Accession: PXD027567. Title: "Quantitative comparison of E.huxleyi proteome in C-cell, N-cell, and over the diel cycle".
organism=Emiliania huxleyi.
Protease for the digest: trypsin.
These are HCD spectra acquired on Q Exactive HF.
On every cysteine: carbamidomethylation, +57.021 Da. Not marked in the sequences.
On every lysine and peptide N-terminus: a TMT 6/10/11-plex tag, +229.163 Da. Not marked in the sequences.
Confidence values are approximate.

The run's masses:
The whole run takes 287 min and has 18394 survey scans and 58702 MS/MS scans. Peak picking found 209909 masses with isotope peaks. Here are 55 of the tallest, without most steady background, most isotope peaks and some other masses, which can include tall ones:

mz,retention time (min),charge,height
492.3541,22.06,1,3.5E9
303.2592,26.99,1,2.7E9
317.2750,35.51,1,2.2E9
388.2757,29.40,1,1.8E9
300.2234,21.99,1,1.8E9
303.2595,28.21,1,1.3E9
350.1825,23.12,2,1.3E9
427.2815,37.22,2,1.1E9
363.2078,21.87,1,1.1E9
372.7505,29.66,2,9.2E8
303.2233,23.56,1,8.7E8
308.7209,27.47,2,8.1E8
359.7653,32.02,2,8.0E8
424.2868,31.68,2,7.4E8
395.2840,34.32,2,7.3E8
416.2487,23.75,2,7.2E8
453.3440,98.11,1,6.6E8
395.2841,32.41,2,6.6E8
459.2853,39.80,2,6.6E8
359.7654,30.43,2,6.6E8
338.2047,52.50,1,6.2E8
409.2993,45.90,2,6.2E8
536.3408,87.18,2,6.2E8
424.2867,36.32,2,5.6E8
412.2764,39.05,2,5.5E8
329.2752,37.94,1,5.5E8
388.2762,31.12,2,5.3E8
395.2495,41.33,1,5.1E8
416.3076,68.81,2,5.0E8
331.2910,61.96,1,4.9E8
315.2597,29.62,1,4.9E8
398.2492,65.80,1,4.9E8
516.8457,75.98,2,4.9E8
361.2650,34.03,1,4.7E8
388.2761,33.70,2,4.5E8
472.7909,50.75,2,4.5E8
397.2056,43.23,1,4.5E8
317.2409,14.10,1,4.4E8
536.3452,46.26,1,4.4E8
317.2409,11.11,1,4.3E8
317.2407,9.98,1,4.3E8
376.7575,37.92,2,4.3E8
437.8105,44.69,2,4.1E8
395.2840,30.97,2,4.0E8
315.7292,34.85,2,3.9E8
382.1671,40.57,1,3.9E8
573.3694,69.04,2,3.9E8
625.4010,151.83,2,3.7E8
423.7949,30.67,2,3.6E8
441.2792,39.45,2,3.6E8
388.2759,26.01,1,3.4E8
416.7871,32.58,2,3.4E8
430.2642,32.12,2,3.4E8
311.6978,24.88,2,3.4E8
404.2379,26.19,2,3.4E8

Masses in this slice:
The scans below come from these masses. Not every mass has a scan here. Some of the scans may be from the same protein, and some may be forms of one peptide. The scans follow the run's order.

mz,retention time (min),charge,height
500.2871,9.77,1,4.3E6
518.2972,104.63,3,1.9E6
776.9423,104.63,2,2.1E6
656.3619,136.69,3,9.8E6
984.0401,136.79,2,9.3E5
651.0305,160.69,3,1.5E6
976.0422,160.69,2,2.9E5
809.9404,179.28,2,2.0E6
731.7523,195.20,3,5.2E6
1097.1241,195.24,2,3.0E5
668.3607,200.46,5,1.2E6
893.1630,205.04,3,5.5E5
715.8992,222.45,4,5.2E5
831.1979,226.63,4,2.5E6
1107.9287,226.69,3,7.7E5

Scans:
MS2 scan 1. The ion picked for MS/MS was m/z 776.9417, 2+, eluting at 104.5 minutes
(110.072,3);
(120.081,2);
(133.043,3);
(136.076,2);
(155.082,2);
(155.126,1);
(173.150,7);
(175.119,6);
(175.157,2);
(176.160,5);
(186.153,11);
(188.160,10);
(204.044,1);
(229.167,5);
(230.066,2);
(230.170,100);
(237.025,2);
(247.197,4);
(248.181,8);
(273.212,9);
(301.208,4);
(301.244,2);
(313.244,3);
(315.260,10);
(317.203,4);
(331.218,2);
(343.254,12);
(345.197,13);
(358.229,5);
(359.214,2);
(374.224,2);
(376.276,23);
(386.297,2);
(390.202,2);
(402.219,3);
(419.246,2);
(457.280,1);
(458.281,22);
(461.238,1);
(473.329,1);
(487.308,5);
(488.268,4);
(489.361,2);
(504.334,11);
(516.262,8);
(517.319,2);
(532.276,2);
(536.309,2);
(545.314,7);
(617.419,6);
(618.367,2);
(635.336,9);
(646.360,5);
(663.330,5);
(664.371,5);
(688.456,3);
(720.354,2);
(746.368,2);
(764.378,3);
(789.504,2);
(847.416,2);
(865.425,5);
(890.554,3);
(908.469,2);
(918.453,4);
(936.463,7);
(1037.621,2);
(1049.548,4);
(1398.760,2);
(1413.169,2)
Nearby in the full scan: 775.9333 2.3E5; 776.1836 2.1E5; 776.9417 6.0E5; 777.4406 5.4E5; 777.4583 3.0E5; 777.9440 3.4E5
Annotated peaks: 120.081 [immonium F]; 230.170 [whole tag]; 317.203 [a1]; 345.197 [b1]; 374.224 [a2]; 376.276 [y1]; 402.219 [b2]; 487.308 [y2-17]; 488.268 [a3]; 504.334 [y2]; 516.262 [b3]; 617.419 [y3]; 635.336 [a4]; 663.330 [b4]; 688.456 [y4]; 746.368 [b5-18]; 764.378 [b5]; 789.504 [y5]; 847.416 [b6-18]; 865.425 [b6]; 890.554 [y6]; 908.469 [a7]; 918.453 [b7-18]; 936.463 [b7]; 1037.621 [y7]; 1049.548 [b8]
ID: DGNFTTAIQK
P(correct): 0.99

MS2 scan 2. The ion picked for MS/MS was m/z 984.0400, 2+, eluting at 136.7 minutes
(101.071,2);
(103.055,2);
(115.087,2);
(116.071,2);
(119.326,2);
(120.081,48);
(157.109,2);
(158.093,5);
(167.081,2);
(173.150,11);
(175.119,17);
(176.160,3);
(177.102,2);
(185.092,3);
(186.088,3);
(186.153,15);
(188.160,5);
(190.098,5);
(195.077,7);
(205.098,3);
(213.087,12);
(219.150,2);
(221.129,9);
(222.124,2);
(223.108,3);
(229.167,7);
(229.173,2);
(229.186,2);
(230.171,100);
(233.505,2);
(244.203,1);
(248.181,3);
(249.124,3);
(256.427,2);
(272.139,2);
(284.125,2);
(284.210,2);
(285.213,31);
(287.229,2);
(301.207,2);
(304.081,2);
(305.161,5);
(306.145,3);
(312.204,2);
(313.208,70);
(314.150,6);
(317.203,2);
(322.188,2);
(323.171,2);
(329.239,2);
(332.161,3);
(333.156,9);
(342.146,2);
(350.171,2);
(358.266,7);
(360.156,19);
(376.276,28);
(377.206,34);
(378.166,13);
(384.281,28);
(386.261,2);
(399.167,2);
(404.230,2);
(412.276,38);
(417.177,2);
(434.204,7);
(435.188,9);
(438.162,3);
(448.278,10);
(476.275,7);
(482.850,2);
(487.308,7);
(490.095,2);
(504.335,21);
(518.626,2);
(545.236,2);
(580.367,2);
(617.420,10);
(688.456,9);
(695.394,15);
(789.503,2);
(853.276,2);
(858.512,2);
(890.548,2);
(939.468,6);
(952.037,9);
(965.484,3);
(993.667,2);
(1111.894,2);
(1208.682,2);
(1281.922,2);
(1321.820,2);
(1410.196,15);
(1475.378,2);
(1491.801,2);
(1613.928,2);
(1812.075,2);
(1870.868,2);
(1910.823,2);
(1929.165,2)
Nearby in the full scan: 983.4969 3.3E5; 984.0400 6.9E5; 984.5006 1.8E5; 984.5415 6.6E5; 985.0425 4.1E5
Against scan 1, this peptide measures about 414.20 Da heavier. The peaks in common include scan 1's y1, y2, y3, y4, y5 and y6.
Annotated peaks: 101.071 [immonium Q]; 120.081 [immonium F]; 230.171 [whole tag]; 284.125 [internal PAD]; 332.161 [internal FTT-18]; 350.171 [internal FTT]; 358.266 [y1-18]; 376.276 [y1]; 377.206 [b1]; 412.276 [b2-64]; 448.278 [a2]; 476.275 [b2]; 487.308 [y2-17]; 504.335 [y2]; 580.367 [b4-64]; 617.420 [y3]; 688.456 [y4]; 695.394 [b5-64]; 789.503 [y5]; 890.548 [y6]; 952.037 [parent-64^2+]; 1208.682 [y9]; 1491.801 [y12]
ID: M[+15.9949]VPADGNFTTAIQK
P(correct): 0.99

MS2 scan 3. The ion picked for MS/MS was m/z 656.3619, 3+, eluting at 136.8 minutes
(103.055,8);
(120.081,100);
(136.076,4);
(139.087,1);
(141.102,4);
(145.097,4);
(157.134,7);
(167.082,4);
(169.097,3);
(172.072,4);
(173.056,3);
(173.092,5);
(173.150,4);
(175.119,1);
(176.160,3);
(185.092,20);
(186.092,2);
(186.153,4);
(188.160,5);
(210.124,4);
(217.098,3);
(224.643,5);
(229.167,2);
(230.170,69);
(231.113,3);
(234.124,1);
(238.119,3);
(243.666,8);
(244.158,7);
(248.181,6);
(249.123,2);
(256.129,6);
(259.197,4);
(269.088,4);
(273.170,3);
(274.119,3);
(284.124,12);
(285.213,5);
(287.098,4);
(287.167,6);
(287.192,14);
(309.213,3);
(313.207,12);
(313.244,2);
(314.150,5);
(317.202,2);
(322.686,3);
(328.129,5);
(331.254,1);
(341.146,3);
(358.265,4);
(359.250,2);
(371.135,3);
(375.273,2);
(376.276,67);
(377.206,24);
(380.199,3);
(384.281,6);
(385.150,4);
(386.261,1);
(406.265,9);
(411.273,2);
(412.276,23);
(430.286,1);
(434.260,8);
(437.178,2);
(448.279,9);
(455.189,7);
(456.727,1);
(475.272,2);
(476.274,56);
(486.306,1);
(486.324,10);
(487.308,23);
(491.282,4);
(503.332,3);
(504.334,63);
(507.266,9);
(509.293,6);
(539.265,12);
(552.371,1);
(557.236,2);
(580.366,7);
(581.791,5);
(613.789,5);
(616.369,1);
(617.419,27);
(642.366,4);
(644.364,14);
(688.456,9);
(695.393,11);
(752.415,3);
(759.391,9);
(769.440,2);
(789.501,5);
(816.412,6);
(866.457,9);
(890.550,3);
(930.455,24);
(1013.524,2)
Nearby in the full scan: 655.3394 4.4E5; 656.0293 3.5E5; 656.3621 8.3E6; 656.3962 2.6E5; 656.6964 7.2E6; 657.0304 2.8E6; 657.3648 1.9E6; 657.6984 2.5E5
The same neutral mass as scan 2, at another charge and at about the same time. Shared peaks include that scan's b1, b2, y1, y2, y3, y4, y5 and y6.
Annotated peaks: 120.081 [immonium F]; 141.102 [internal PA-28]; 145.097 [internal TA-28]; 169.097 [internal PA]; 172.072 [internal GN]; 173.056 [internal DG]; 173.092 [internal TA]; 230.170 [whole tag]; 231.113 [internal FT-18]; 244.158 [y2-17^2+]; 249.123 [internal FT]; 284.124 [internal PAD]; 287.098 [internal DGN]; 309.213 [y3^2+]; 341.146 [internal PADG]; 358.265 [y1-18]; 359.250 [y1-17]; 376.276 [y1]; 377.206 [b1]; 412.276 [b2-64]; 448.279 [a2]; 455.189 [internal PADGN]; 476.274 [b2]; 486.324 [y2-18]; 487.308 [y2-17]; 504.334 [y2]; 580.366 [b4-64]; 616.369 [a4]; 617.419 [y3]; 644.364 [b4]; 688.456 [y4]; 695.393 [b5-64]; 752.415 [b6-64]; 759.391 [b5]; 789.501 [y5]; 816.412 [b6]; 866.457 [b7-64]; 890.550 [y6]; 930.455 [b7]; 1013.524 [b8-64]
ID: M[+15.9949]VPADGNFTTAIQK
P(correct): 0.99

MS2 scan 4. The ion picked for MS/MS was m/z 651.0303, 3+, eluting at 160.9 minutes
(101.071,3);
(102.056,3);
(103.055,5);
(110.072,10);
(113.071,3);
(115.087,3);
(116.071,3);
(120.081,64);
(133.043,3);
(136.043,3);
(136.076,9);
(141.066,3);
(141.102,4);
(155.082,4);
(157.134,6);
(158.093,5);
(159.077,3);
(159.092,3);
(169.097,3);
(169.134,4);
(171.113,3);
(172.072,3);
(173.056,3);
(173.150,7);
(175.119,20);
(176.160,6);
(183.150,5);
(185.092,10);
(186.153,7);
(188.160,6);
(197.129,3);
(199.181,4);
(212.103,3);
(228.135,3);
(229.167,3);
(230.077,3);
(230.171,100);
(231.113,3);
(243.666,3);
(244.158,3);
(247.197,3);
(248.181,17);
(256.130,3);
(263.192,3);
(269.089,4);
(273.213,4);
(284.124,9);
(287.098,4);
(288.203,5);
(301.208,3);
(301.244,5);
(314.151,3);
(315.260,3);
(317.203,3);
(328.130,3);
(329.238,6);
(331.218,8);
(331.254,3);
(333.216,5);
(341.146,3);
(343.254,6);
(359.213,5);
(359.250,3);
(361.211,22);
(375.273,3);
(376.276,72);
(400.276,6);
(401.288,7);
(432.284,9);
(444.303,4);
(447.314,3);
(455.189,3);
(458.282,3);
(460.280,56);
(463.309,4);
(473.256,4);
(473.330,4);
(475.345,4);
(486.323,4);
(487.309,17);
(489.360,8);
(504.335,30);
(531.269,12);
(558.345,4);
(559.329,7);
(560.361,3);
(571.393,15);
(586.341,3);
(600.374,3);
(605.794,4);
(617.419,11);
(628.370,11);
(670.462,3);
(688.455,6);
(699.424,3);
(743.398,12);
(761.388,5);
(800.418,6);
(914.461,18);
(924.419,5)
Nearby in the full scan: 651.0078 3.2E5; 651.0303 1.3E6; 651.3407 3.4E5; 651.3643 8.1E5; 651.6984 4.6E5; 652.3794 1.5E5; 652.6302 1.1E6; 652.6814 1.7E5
Relative to scan 3, the neutral mass is about 15.99 Da lighter. Shared peaks include that scan's y1, y2, y3 and y4. Shifted by that mass: scan 3's b1 to 361.211, b2 to 460.280, b4 to 628.370, b5 to 743.398, b6 to 800.418.
Annotated peaks: 101.071 [immonium Q]; 120.081 [immonium F]; 141.102 [internal PA-28]; 169.097 [internal PA]; 169.134 [internal VP-28]; 172.072 [internal GN]; 173.056 [internal DG]; 197.129 [internal VP]; 230.171 [whole tag]; 244.158 [y2-17^2+]; 284.124 [internal PAD]; 287.098 [internal DGN]; 333.216 [a1]; 341.146 [internal PADG]; 359.250 [y1-17]; 361.211 [b1]; 376.276 [y1]; 432.284 [a2]; 455.189 [internal PADGN]; 460.280 [b2]; 486.323 [y2-18]; 487.309 [y2-17]; 504.335 [y2]; 600.374 [a4]; 617.419 [y3]; 628.370 [b4]; 688.455 [y4]; 743.398 [b5]; 800.418 [b6]; 914.461 [b7]
ID: MVPADGNFTTAIQK
P(correct): 0.99

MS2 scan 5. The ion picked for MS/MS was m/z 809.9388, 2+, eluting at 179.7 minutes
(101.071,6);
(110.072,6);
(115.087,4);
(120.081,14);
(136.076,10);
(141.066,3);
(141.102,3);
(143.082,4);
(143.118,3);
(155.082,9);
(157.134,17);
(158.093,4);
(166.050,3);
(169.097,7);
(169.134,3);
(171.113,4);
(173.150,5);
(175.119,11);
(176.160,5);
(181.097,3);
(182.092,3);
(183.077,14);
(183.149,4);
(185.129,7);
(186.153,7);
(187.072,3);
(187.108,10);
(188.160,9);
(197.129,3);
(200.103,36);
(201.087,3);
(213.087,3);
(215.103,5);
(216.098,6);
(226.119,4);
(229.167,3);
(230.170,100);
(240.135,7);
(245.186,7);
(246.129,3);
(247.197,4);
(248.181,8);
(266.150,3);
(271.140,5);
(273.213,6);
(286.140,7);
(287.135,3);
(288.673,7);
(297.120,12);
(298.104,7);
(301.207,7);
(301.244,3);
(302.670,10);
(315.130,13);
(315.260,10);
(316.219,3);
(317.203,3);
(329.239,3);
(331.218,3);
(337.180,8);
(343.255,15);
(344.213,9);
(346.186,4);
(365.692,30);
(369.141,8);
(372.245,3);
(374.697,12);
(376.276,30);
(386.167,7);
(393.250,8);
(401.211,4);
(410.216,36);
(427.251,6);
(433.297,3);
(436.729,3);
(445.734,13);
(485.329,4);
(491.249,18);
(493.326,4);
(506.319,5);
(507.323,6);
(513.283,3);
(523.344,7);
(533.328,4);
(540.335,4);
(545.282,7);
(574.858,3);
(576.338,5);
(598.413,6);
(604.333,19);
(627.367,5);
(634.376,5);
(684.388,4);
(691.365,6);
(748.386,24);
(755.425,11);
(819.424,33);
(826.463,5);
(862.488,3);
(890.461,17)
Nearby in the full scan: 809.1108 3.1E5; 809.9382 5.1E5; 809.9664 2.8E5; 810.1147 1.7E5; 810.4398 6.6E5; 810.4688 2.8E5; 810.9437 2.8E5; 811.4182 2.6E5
Annotated peaks: 101.071 [immonium Q]; 230.170 [whole tag]; 245.186 [y2]; 344.213 [b1]; 427.251 [b2-64]; 491.249 [b2]; 540.335 [b3-64]; 576.338 [a3]; 604.333 [b3]; 627.367 [b4-64]; 684.388 [b5-64]; 691.365 [b4]; 748.386 [b5]; 755.425 [b6-64]; 819.424 [b6]; 826.463 [b7-64]; 890.461 [b7]
ID: NM[+15.9949]ISGAAQADVALL
P(correct): 0.99

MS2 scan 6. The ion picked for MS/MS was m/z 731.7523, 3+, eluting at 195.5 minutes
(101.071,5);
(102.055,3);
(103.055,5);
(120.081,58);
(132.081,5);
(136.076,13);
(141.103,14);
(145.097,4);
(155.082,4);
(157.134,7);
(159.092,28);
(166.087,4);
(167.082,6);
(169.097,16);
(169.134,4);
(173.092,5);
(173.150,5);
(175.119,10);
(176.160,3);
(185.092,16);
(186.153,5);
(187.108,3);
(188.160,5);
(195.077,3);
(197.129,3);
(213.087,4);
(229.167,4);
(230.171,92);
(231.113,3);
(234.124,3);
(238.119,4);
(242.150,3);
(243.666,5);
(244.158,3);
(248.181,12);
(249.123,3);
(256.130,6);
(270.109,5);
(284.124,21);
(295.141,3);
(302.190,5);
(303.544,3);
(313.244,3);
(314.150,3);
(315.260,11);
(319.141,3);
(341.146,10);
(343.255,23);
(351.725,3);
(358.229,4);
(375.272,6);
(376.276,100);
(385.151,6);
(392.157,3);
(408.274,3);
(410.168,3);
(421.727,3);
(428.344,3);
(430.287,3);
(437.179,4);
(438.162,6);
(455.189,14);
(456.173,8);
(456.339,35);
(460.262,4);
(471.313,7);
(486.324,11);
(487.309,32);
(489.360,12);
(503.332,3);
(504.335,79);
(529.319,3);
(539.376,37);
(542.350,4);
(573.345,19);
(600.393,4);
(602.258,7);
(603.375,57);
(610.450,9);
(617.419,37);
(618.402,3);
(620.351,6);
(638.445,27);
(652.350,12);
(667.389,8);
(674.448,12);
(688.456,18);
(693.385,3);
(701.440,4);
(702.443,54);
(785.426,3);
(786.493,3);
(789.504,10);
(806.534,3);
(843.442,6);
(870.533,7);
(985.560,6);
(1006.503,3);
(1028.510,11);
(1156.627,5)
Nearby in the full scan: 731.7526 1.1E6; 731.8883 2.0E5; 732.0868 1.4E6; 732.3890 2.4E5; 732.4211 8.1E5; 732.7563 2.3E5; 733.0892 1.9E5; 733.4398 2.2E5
Against scan 2, the neutral mass is about 226.17 Da heavier. Shared peaks include scan 2's y1, y2, y3, y4 and y5. Moved by the same mass: that scan's b1 to 603.375 (b3 here), b2 to 702.443 (b4 here).
Annotated peaks: 101.071 [immonium Q]; 120.081 [immonium F]; 141.103 [internal PA-28]; 145.097 [internal TA-28]; 155.082 [internal TA-18]; 169.097 [internal PA]; 169.134 [internal VP-28]; 173.092 [internal TA]; 197.129 [internal VP]; 230.171 [whole tag]; 231.113 [internal FT-18]; 242.150 [internal IQ]; 244.158 [y2-17^2+]; 249.123 [internal FT]; 284.124 [internal PAD]; 315.260 [a1]; 319.141 [internal GNF]; 341.146 [internal PADG]; 343.255 [b1]; 376.276 [y1]; 428.344 [a2]; 455.189 [internal PADGN]; 456.339 [b2]; 486.324 [y2-18]; 487.309 [y2-17]; 504.335 [y2]; 539.376 [b3-64]; 600.393 [y3-17]; 602.258 [internal PADGNF]; 603.375 [b3]; 617.419 [y3]; 638.445 [b4-64]; 674.448 [a4]; 688.456 [y4]; 702.443 [b4]; 789.504 [y5]; 806.534 [b6-64]; 870.533 [b6]; 985.560 [b7]; 1156.627 [b9]
ID: LLM[+15.9949]VPADGNFTTAIQK
P(correct): 0.99

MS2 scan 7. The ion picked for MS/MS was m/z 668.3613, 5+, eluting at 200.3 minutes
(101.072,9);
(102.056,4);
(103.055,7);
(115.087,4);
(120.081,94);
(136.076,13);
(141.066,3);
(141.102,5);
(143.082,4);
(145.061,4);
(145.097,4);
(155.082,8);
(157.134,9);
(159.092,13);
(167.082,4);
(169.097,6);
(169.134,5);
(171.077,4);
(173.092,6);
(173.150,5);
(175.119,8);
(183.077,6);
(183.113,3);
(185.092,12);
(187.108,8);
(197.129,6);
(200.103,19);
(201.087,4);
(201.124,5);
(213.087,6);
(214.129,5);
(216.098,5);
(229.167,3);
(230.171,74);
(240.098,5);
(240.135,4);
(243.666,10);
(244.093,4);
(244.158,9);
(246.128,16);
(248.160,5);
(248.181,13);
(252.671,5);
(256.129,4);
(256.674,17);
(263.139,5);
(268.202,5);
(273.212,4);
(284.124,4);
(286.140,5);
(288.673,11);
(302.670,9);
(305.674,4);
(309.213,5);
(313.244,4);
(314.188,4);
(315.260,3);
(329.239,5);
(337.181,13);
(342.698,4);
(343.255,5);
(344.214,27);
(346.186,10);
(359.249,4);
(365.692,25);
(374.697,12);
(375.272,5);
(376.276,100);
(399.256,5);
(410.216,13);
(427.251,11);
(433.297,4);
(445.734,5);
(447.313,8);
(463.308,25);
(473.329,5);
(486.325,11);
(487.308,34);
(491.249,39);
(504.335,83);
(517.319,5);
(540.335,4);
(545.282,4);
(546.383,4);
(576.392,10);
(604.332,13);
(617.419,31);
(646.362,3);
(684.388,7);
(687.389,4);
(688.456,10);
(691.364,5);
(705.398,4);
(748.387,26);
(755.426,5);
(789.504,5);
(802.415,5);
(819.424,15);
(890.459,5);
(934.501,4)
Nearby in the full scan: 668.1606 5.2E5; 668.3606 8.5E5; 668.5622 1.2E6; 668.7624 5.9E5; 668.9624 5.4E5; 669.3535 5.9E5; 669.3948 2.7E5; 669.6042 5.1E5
Relative to scan 6, this peptide measures about 1144.54 Da heavier. Recurring here: that scan's y1, y2, y3, y4 and y5.
Annotated peaks: 101.072 [immonium Q]; 115.087 [internal AA-28]; 120.081 [immonium F]; 141.102 [internal PA-28]; 143.082 [internal AA]; 145.061 [internal SG]; 145.097 [internal TA-28]; 155.082 [internal TA-18]; 169.097 [internal PA]; 169.134 [internal VP-28]; 173.092 [internal TA]; 183.113 [internal IS-18]; 197.129 [internal VP]; 200.103 [internal AQ]; 201.124 [internal IS]; 216.098 [internal SGA]; 230.171 [whole tag]; 244.093 [internal ADG]; 244.158 [y2-17^2+]; 252.671 [y2^2+]; 284.124 [internal PAD]; 286.140 [internal ADV]; 309.213 [y3^2+]; 344.214 [b1]; 359.249 [y1-17]; 376.276 [y1]; 427.251 [b2-64]; 486.325 [y2-18]; 487.308 [y2-17]; 491.249 [b2]; 504.335 [y2]; 540.335 [b3-64]; 604.332 [b3]; 617.419 [y3]; 684.388 [b5-64]; 688.456 [y4]; 691.364 [b4]; 748.387 [b5]; 755.426 [b6-64]; 789.504 [y5]; 819.424 [b6]; 890.459 [b7]
ID: NM[+15.9949]ISGAAQADVALLM[+15.9949]VPADGNFTTAIQK
P(correct): 0.90

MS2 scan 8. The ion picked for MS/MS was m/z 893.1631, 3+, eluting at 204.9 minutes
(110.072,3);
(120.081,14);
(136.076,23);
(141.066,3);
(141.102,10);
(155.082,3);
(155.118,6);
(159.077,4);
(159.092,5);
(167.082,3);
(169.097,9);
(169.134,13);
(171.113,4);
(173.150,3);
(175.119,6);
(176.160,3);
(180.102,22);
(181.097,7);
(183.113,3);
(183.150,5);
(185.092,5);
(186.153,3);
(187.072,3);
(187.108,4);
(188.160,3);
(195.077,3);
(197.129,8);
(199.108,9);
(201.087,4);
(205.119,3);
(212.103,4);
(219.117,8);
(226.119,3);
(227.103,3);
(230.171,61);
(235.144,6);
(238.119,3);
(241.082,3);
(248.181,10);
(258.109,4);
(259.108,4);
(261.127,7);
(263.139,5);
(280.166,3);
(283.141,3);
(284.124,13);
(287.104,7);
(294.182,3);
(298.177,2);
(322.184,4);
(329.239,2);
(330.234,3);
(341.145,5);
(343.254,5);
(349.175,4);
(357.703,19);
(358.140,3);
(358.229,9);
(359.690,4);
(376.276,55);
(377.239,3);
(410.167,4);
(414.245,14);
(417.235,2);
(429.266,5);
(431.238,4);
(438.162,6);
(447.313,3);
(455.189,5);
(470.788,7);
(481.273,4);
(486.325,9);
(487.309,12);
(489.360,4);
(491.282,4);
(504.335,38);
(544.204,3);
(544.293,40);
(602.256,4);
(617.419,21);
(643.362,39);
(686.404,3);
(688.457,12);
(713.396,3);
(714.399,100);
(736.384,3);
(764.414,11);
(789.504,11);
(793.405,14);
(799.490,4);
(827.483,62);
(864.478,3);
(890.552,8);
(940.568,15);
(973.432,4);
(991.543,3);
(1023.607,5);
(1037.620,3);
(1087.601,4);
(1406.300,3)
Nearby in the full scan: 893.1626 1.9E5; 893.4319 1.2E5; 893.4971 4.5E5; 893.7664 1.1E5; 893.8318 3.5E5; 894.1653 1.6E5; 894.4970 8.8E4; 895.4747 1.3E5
Against scan 6, this peptide measures about 484.23 Da heavier. Shared peaks include scan 6's y1, y2, y3, y4 and y5. Moved by the same mass: scan 6's b1 to 827.483 (b6 here), b2 to 940.568 (b7 here), b3 to 1087.601 (b8 here).
Annotated peaks: 120.081 [immonium F]; 141.102 [internal PA-28]; 159.077 [internal AD-28]; 169.097 [internal PA]; 169.134 [internal VP-28]; 171.113 [internal VA]; 187.072 [internal AD]; 197.129 [internal VP]; 230.171 [whole tag]; 261.127 [internal LM[+15.9949]]; 284.124 [internal PAD]; 330.234 [a1]; 341.145 [internal PADG]; 358.229 [b1]; 376.276 [y1]; 429.266 [b2]; 455.189 [internal PADGN]; 486.325 [y2-18]; 487.309 [y2-17]; 504.335 [y2]; 544.293 [b3]; 602.256 [internal PADGNF]; 617.419 [y3]; 643.362 [b4]; 686.404 [a5]; 688.457 [y4]; 714.399 [b5]; 789.504 [y5]; 799.490 [a6]; 827.483 [b6]; 890.552 [y6]; 940.568 [b7]; 1023.607 [b8-64]; 1037.620 [y7]; 1087.601 [b8]
ID: QADVALLM[+15.9949]VPADGNFTTAIQK
P(correct): 0.99

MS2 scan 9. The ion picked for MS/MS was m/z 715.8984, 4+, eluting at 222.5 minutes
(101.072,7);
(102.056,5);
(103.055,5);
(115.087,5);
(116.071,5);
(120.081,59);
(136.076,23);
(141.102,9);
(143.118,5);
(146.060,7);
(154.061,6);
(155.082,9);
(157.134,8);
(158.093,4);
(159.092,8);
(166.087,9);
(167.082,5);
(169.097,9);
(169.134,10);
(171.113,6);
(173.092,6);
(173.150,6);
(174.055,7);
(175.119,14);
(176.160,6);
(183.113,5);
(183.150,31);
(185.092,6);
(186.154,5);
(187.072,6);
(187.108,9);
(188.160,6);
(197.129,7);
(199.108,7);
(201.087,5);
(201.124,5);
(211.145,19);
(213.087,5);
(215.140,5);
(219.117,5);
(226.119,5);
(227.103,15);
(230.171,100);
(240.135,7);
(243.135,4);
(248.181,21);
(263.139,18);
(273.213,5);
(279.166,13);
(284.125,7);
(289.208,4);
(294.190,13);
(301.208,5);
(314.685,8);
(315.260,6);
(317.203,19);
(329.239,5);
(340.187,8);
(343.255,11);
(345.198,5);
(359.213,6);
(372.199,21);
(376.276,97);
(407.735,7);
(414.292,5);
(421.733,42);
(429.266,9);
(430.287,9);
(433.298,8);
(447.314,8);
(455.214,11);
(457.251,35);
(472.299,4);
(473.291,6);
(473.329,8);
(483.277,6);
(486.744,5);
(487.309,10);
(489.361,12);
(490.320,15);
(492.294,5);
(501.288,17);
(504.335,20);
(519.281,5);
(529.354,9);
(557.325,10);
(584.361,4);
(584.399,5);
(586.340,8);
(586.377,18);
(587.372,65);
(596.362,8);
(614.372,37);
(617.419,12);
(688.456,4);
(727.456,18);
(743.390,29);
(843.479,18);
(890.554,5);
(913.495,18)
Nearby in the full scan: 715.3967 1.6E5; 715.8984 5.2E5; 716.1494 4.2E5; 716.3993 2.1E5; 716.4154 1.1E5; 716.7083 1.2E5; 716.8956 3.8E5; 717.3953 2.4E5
Compared with scan 4, the neutral mass is about 909.50 Da heavier. The peaks in common include scan 4's y1, y2, y3 and y4.
Annotated peaks: 101.072 [immonium Q]; 120.081 [immonium F]; 230.171 [whole tag]; 284.125 [internal PAD]; 376.276 [y1]; 429.266 [b3]; 487.309 [y2-17]; 504.335 [y2]; 557.325 [b4]; 617.419 [y3]; 688.456 [y4]; 743.390 [b6]; 890.554 [y6]; 913.495 [b8]
ID: GAAQADVALLMVPADGNFTTAIQK
P(correct): 0.90

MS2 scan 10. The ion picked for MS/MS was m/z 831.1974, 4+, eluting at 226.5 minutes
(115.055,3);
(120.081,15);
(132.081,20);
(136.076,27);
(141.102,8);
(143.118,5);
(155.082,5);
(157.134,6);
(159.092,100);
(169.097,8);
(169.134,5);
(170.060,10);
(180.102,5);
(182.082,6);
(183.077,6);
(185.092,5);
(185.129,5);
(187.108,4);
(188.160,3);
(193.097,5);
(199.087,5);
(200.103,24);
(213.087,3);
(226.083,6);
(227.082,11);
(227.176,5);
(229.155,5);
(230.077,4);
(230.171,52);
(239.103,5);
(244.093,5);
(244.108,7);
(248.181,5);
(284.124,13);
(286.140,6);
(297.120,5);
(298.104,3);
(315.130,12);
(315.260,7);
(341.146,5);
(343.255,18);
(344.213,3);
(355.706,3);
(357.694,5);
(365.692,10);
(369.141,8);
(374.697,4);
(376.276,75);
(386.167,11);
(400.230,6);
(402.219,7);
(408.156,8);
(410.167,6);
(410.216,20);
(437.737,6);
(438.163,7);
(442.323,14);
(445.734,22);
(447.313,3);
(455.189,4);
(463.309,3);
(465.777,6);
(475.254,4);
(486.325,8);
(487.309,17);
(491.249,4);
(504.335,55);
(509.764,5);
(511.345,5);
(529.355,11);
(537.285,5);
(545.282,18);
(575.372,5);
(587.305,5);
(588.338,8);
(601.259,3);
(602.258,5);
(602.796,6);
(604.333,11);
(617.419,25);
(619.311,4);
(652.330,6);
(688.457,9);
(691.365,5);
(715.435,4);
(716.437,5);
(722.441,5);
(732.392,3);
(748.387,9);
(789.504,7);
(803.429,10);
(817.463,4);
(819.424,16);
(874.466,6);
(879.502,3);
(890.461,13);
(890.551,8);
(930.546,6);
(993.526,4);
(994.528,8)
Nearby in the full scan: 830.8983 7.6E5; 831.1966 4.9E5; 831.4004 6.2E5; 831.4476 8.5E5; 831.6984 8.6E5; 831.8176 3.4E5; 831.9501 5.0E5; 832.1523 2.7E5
Compared with scan 7, the neutral mass is about 16.01 Da lighter. The peaks in common include that scan's b5, b6, b7, y1, y2, y3, y4 and y5.
Annotated peaks: 120.081 [immonium F]; 200.103 [internal GAA]; 230.171 [whole tag]; 244.093 [internal ADG]; 284.124 [internal PAD]; 286.140 [internal ADV]; 315.130 [internal QAD]; 341.146 [internal PADG]; 344.213 [b1]; 376.276 [y1]; 386.167 [internal AQAD]; 455.189 [internal PADGN]; 486.325 [y2-18]; 487.309 [y2-17]; 491.249 [b2]; 504.335 [y2]; 587.305 [b3-17]; 602.258 [internal PADGNF]; 604.333 [b3]; 617.419 [y3]; 688.457 [y4]; 691.365 [b4]; 748.387 [b5]; 789.504 [y5]; 819.424 [b6]; 890.461 [b7]; 890.551 [y6]
ID: NM[+15.9949]ISGAAQADVALLMVPADGNFTTAIQK
P(correct): 0.90

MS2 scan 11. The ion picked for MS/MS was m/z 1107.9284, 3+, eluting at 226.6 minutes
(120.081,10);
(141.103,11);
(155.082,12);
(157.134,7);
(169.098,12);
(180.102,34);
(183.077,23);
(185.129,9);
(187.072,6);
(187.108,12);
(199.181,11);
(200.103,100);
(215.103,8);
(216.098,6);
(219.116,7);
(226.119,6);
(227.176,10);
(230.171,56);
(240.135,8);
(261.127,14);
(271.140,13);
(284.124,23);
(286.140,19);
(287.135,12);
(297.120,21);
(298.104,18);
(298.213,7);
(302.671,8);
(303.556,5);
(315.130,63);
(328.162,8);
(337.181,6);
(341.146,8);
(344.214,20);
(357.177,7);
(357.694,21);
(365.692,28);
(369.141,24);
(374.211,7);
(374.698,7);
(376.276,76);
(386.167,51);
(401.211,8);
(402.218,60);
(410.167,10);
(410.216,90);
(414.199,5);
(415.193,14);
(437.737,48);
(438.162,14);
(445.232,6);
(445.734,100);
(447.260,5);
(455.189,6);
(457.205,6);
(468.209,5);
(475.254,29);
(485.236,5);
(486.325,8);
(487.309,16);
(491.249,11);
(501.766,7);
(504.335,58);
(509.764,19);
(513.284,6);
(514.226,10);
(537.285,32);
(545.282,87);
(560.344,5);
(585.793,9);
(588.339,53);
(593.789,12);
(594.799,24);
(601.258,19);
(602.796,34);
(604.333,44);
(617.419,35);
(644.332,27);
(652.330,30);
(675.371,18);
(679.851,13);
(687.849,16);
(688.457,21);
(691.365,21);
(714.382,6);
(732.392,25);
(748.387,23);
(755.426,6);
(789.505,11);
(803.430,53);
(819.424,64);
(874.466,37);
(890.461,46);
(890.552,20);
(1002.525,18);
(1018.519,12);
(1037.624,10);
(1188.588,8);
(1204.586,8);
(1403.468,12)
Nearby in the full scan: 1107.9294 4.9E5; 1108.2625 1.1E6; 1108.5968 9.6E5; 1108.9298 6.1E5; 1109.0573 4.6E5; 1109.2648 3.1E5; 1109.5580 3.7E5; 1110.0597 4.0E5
Same neutral mass as scan 10, at another charge and at about the same time. A modification may sit on another residue here, which would move the fragments between the two sites. Shared peaks include that scan's b1, y1, y2, y3, y4, y5 and y6.
Annotated peaks: 120.081 [immonium F]; 200.103 [internal GAA]; 216.098 [internal SGA]; 230.171 [whole tag]; 271.140 [internal AAQ]; 284.124 [internal PAD]; 286.140 [internal ADV]; 287.135 [internal SGAA]; 298.213 [internal ALL]; 315.130 [internal QAD]; 328.162 [internal GAAQ]; 341.146 [internal PADG]; 344.214 [b1]; 357.177 [internal ADVA]; 374.211 [internal LLM[+15.9949]]; 376.276 [y1]; 386.167 [internal AQAD]; 414.199 [internal QADV]; 447.260 [a2]; 455.189 [internal PADGN]; 475.254 [b2]; 486.325 [y2-18]; 487.309 [y2-17]; 504.335 [y2]; 560.344 [a3]; 588.339 [b3]; 617.419 [y3]; 675.371 [b4]; 688.457 [y4]; 714.382 [b5-18]; 732.392 [b5]; 789.505 [y5]; 803.430 [b6]; 874.466 [b7]; 890.552 [y6]; 1002.525 [b8]; 1037.624 [y7]; 1188.588 [b10]
ID: NMISGAAQADVALLM[+15.9949]VPADGNFTTAIQK
P(correct): 0.95
Alternatives: NM[+15.9949]ISGAAQADVALLMVPADGNFTTAIQK (prob. 0.05)
Positional isomers that this scan does not fully resolve.

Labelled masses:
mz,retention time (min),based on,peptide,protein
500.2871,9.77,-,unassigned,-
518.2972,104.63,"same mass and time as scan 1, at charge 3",DGNFTTAIQK,EFG1
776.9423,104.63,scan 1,DGNFTTAIQK,EFG1
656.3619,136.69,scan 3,M[+15.9949]VPADGNFTTAIQK,EFG1
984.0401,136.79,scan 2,M[+15.9949]VPADGNFTTAIQK,EFG1
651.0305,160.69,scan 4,MVPADGNFTTAIQK,EFG1
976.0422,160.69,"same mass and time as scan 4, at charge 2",MVPADGNFTTAIQK,EFG1
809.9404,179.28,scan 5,NM[+15.9949]ISGAAQADVALL,EFG1
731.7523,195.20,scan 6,LLM[+15.9949]VPADGNFTTAIQK,EFG1
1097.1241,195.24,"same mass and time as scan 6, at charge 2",LLM[+15.9949]VPADGNFTTAIQK,EFG1
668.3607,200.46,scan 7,NM[+15.9949]ISGAAQADVALLM[+15.9949]VPADGNFTTAIQK,EFG1
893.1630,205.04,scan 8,QADVALLM[+15.9949]VPADGNFTTAIQK,EFG1
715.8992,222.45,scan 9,GAAQADVALLMVPADGNFTTAIQK,EFG1
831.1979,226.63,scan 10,NM[+15.9949]ISGAAQADVALLMVPADGNFTTAIQK,EFG1
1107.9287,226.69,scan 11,NMISGAAQADVALLM[+15.9949]VPADGNFTTAIQK (site uncertain),EFG1

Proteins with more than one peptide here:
- Scans 1, 2, 3, 4, 5, 6, 7, 8, 9, 10 and 11: 7 peptides of Putative EF-1 alpha/Tu like protein (EFG1, R1FPY6). These scans cover residues 100-127 of its 477 residues.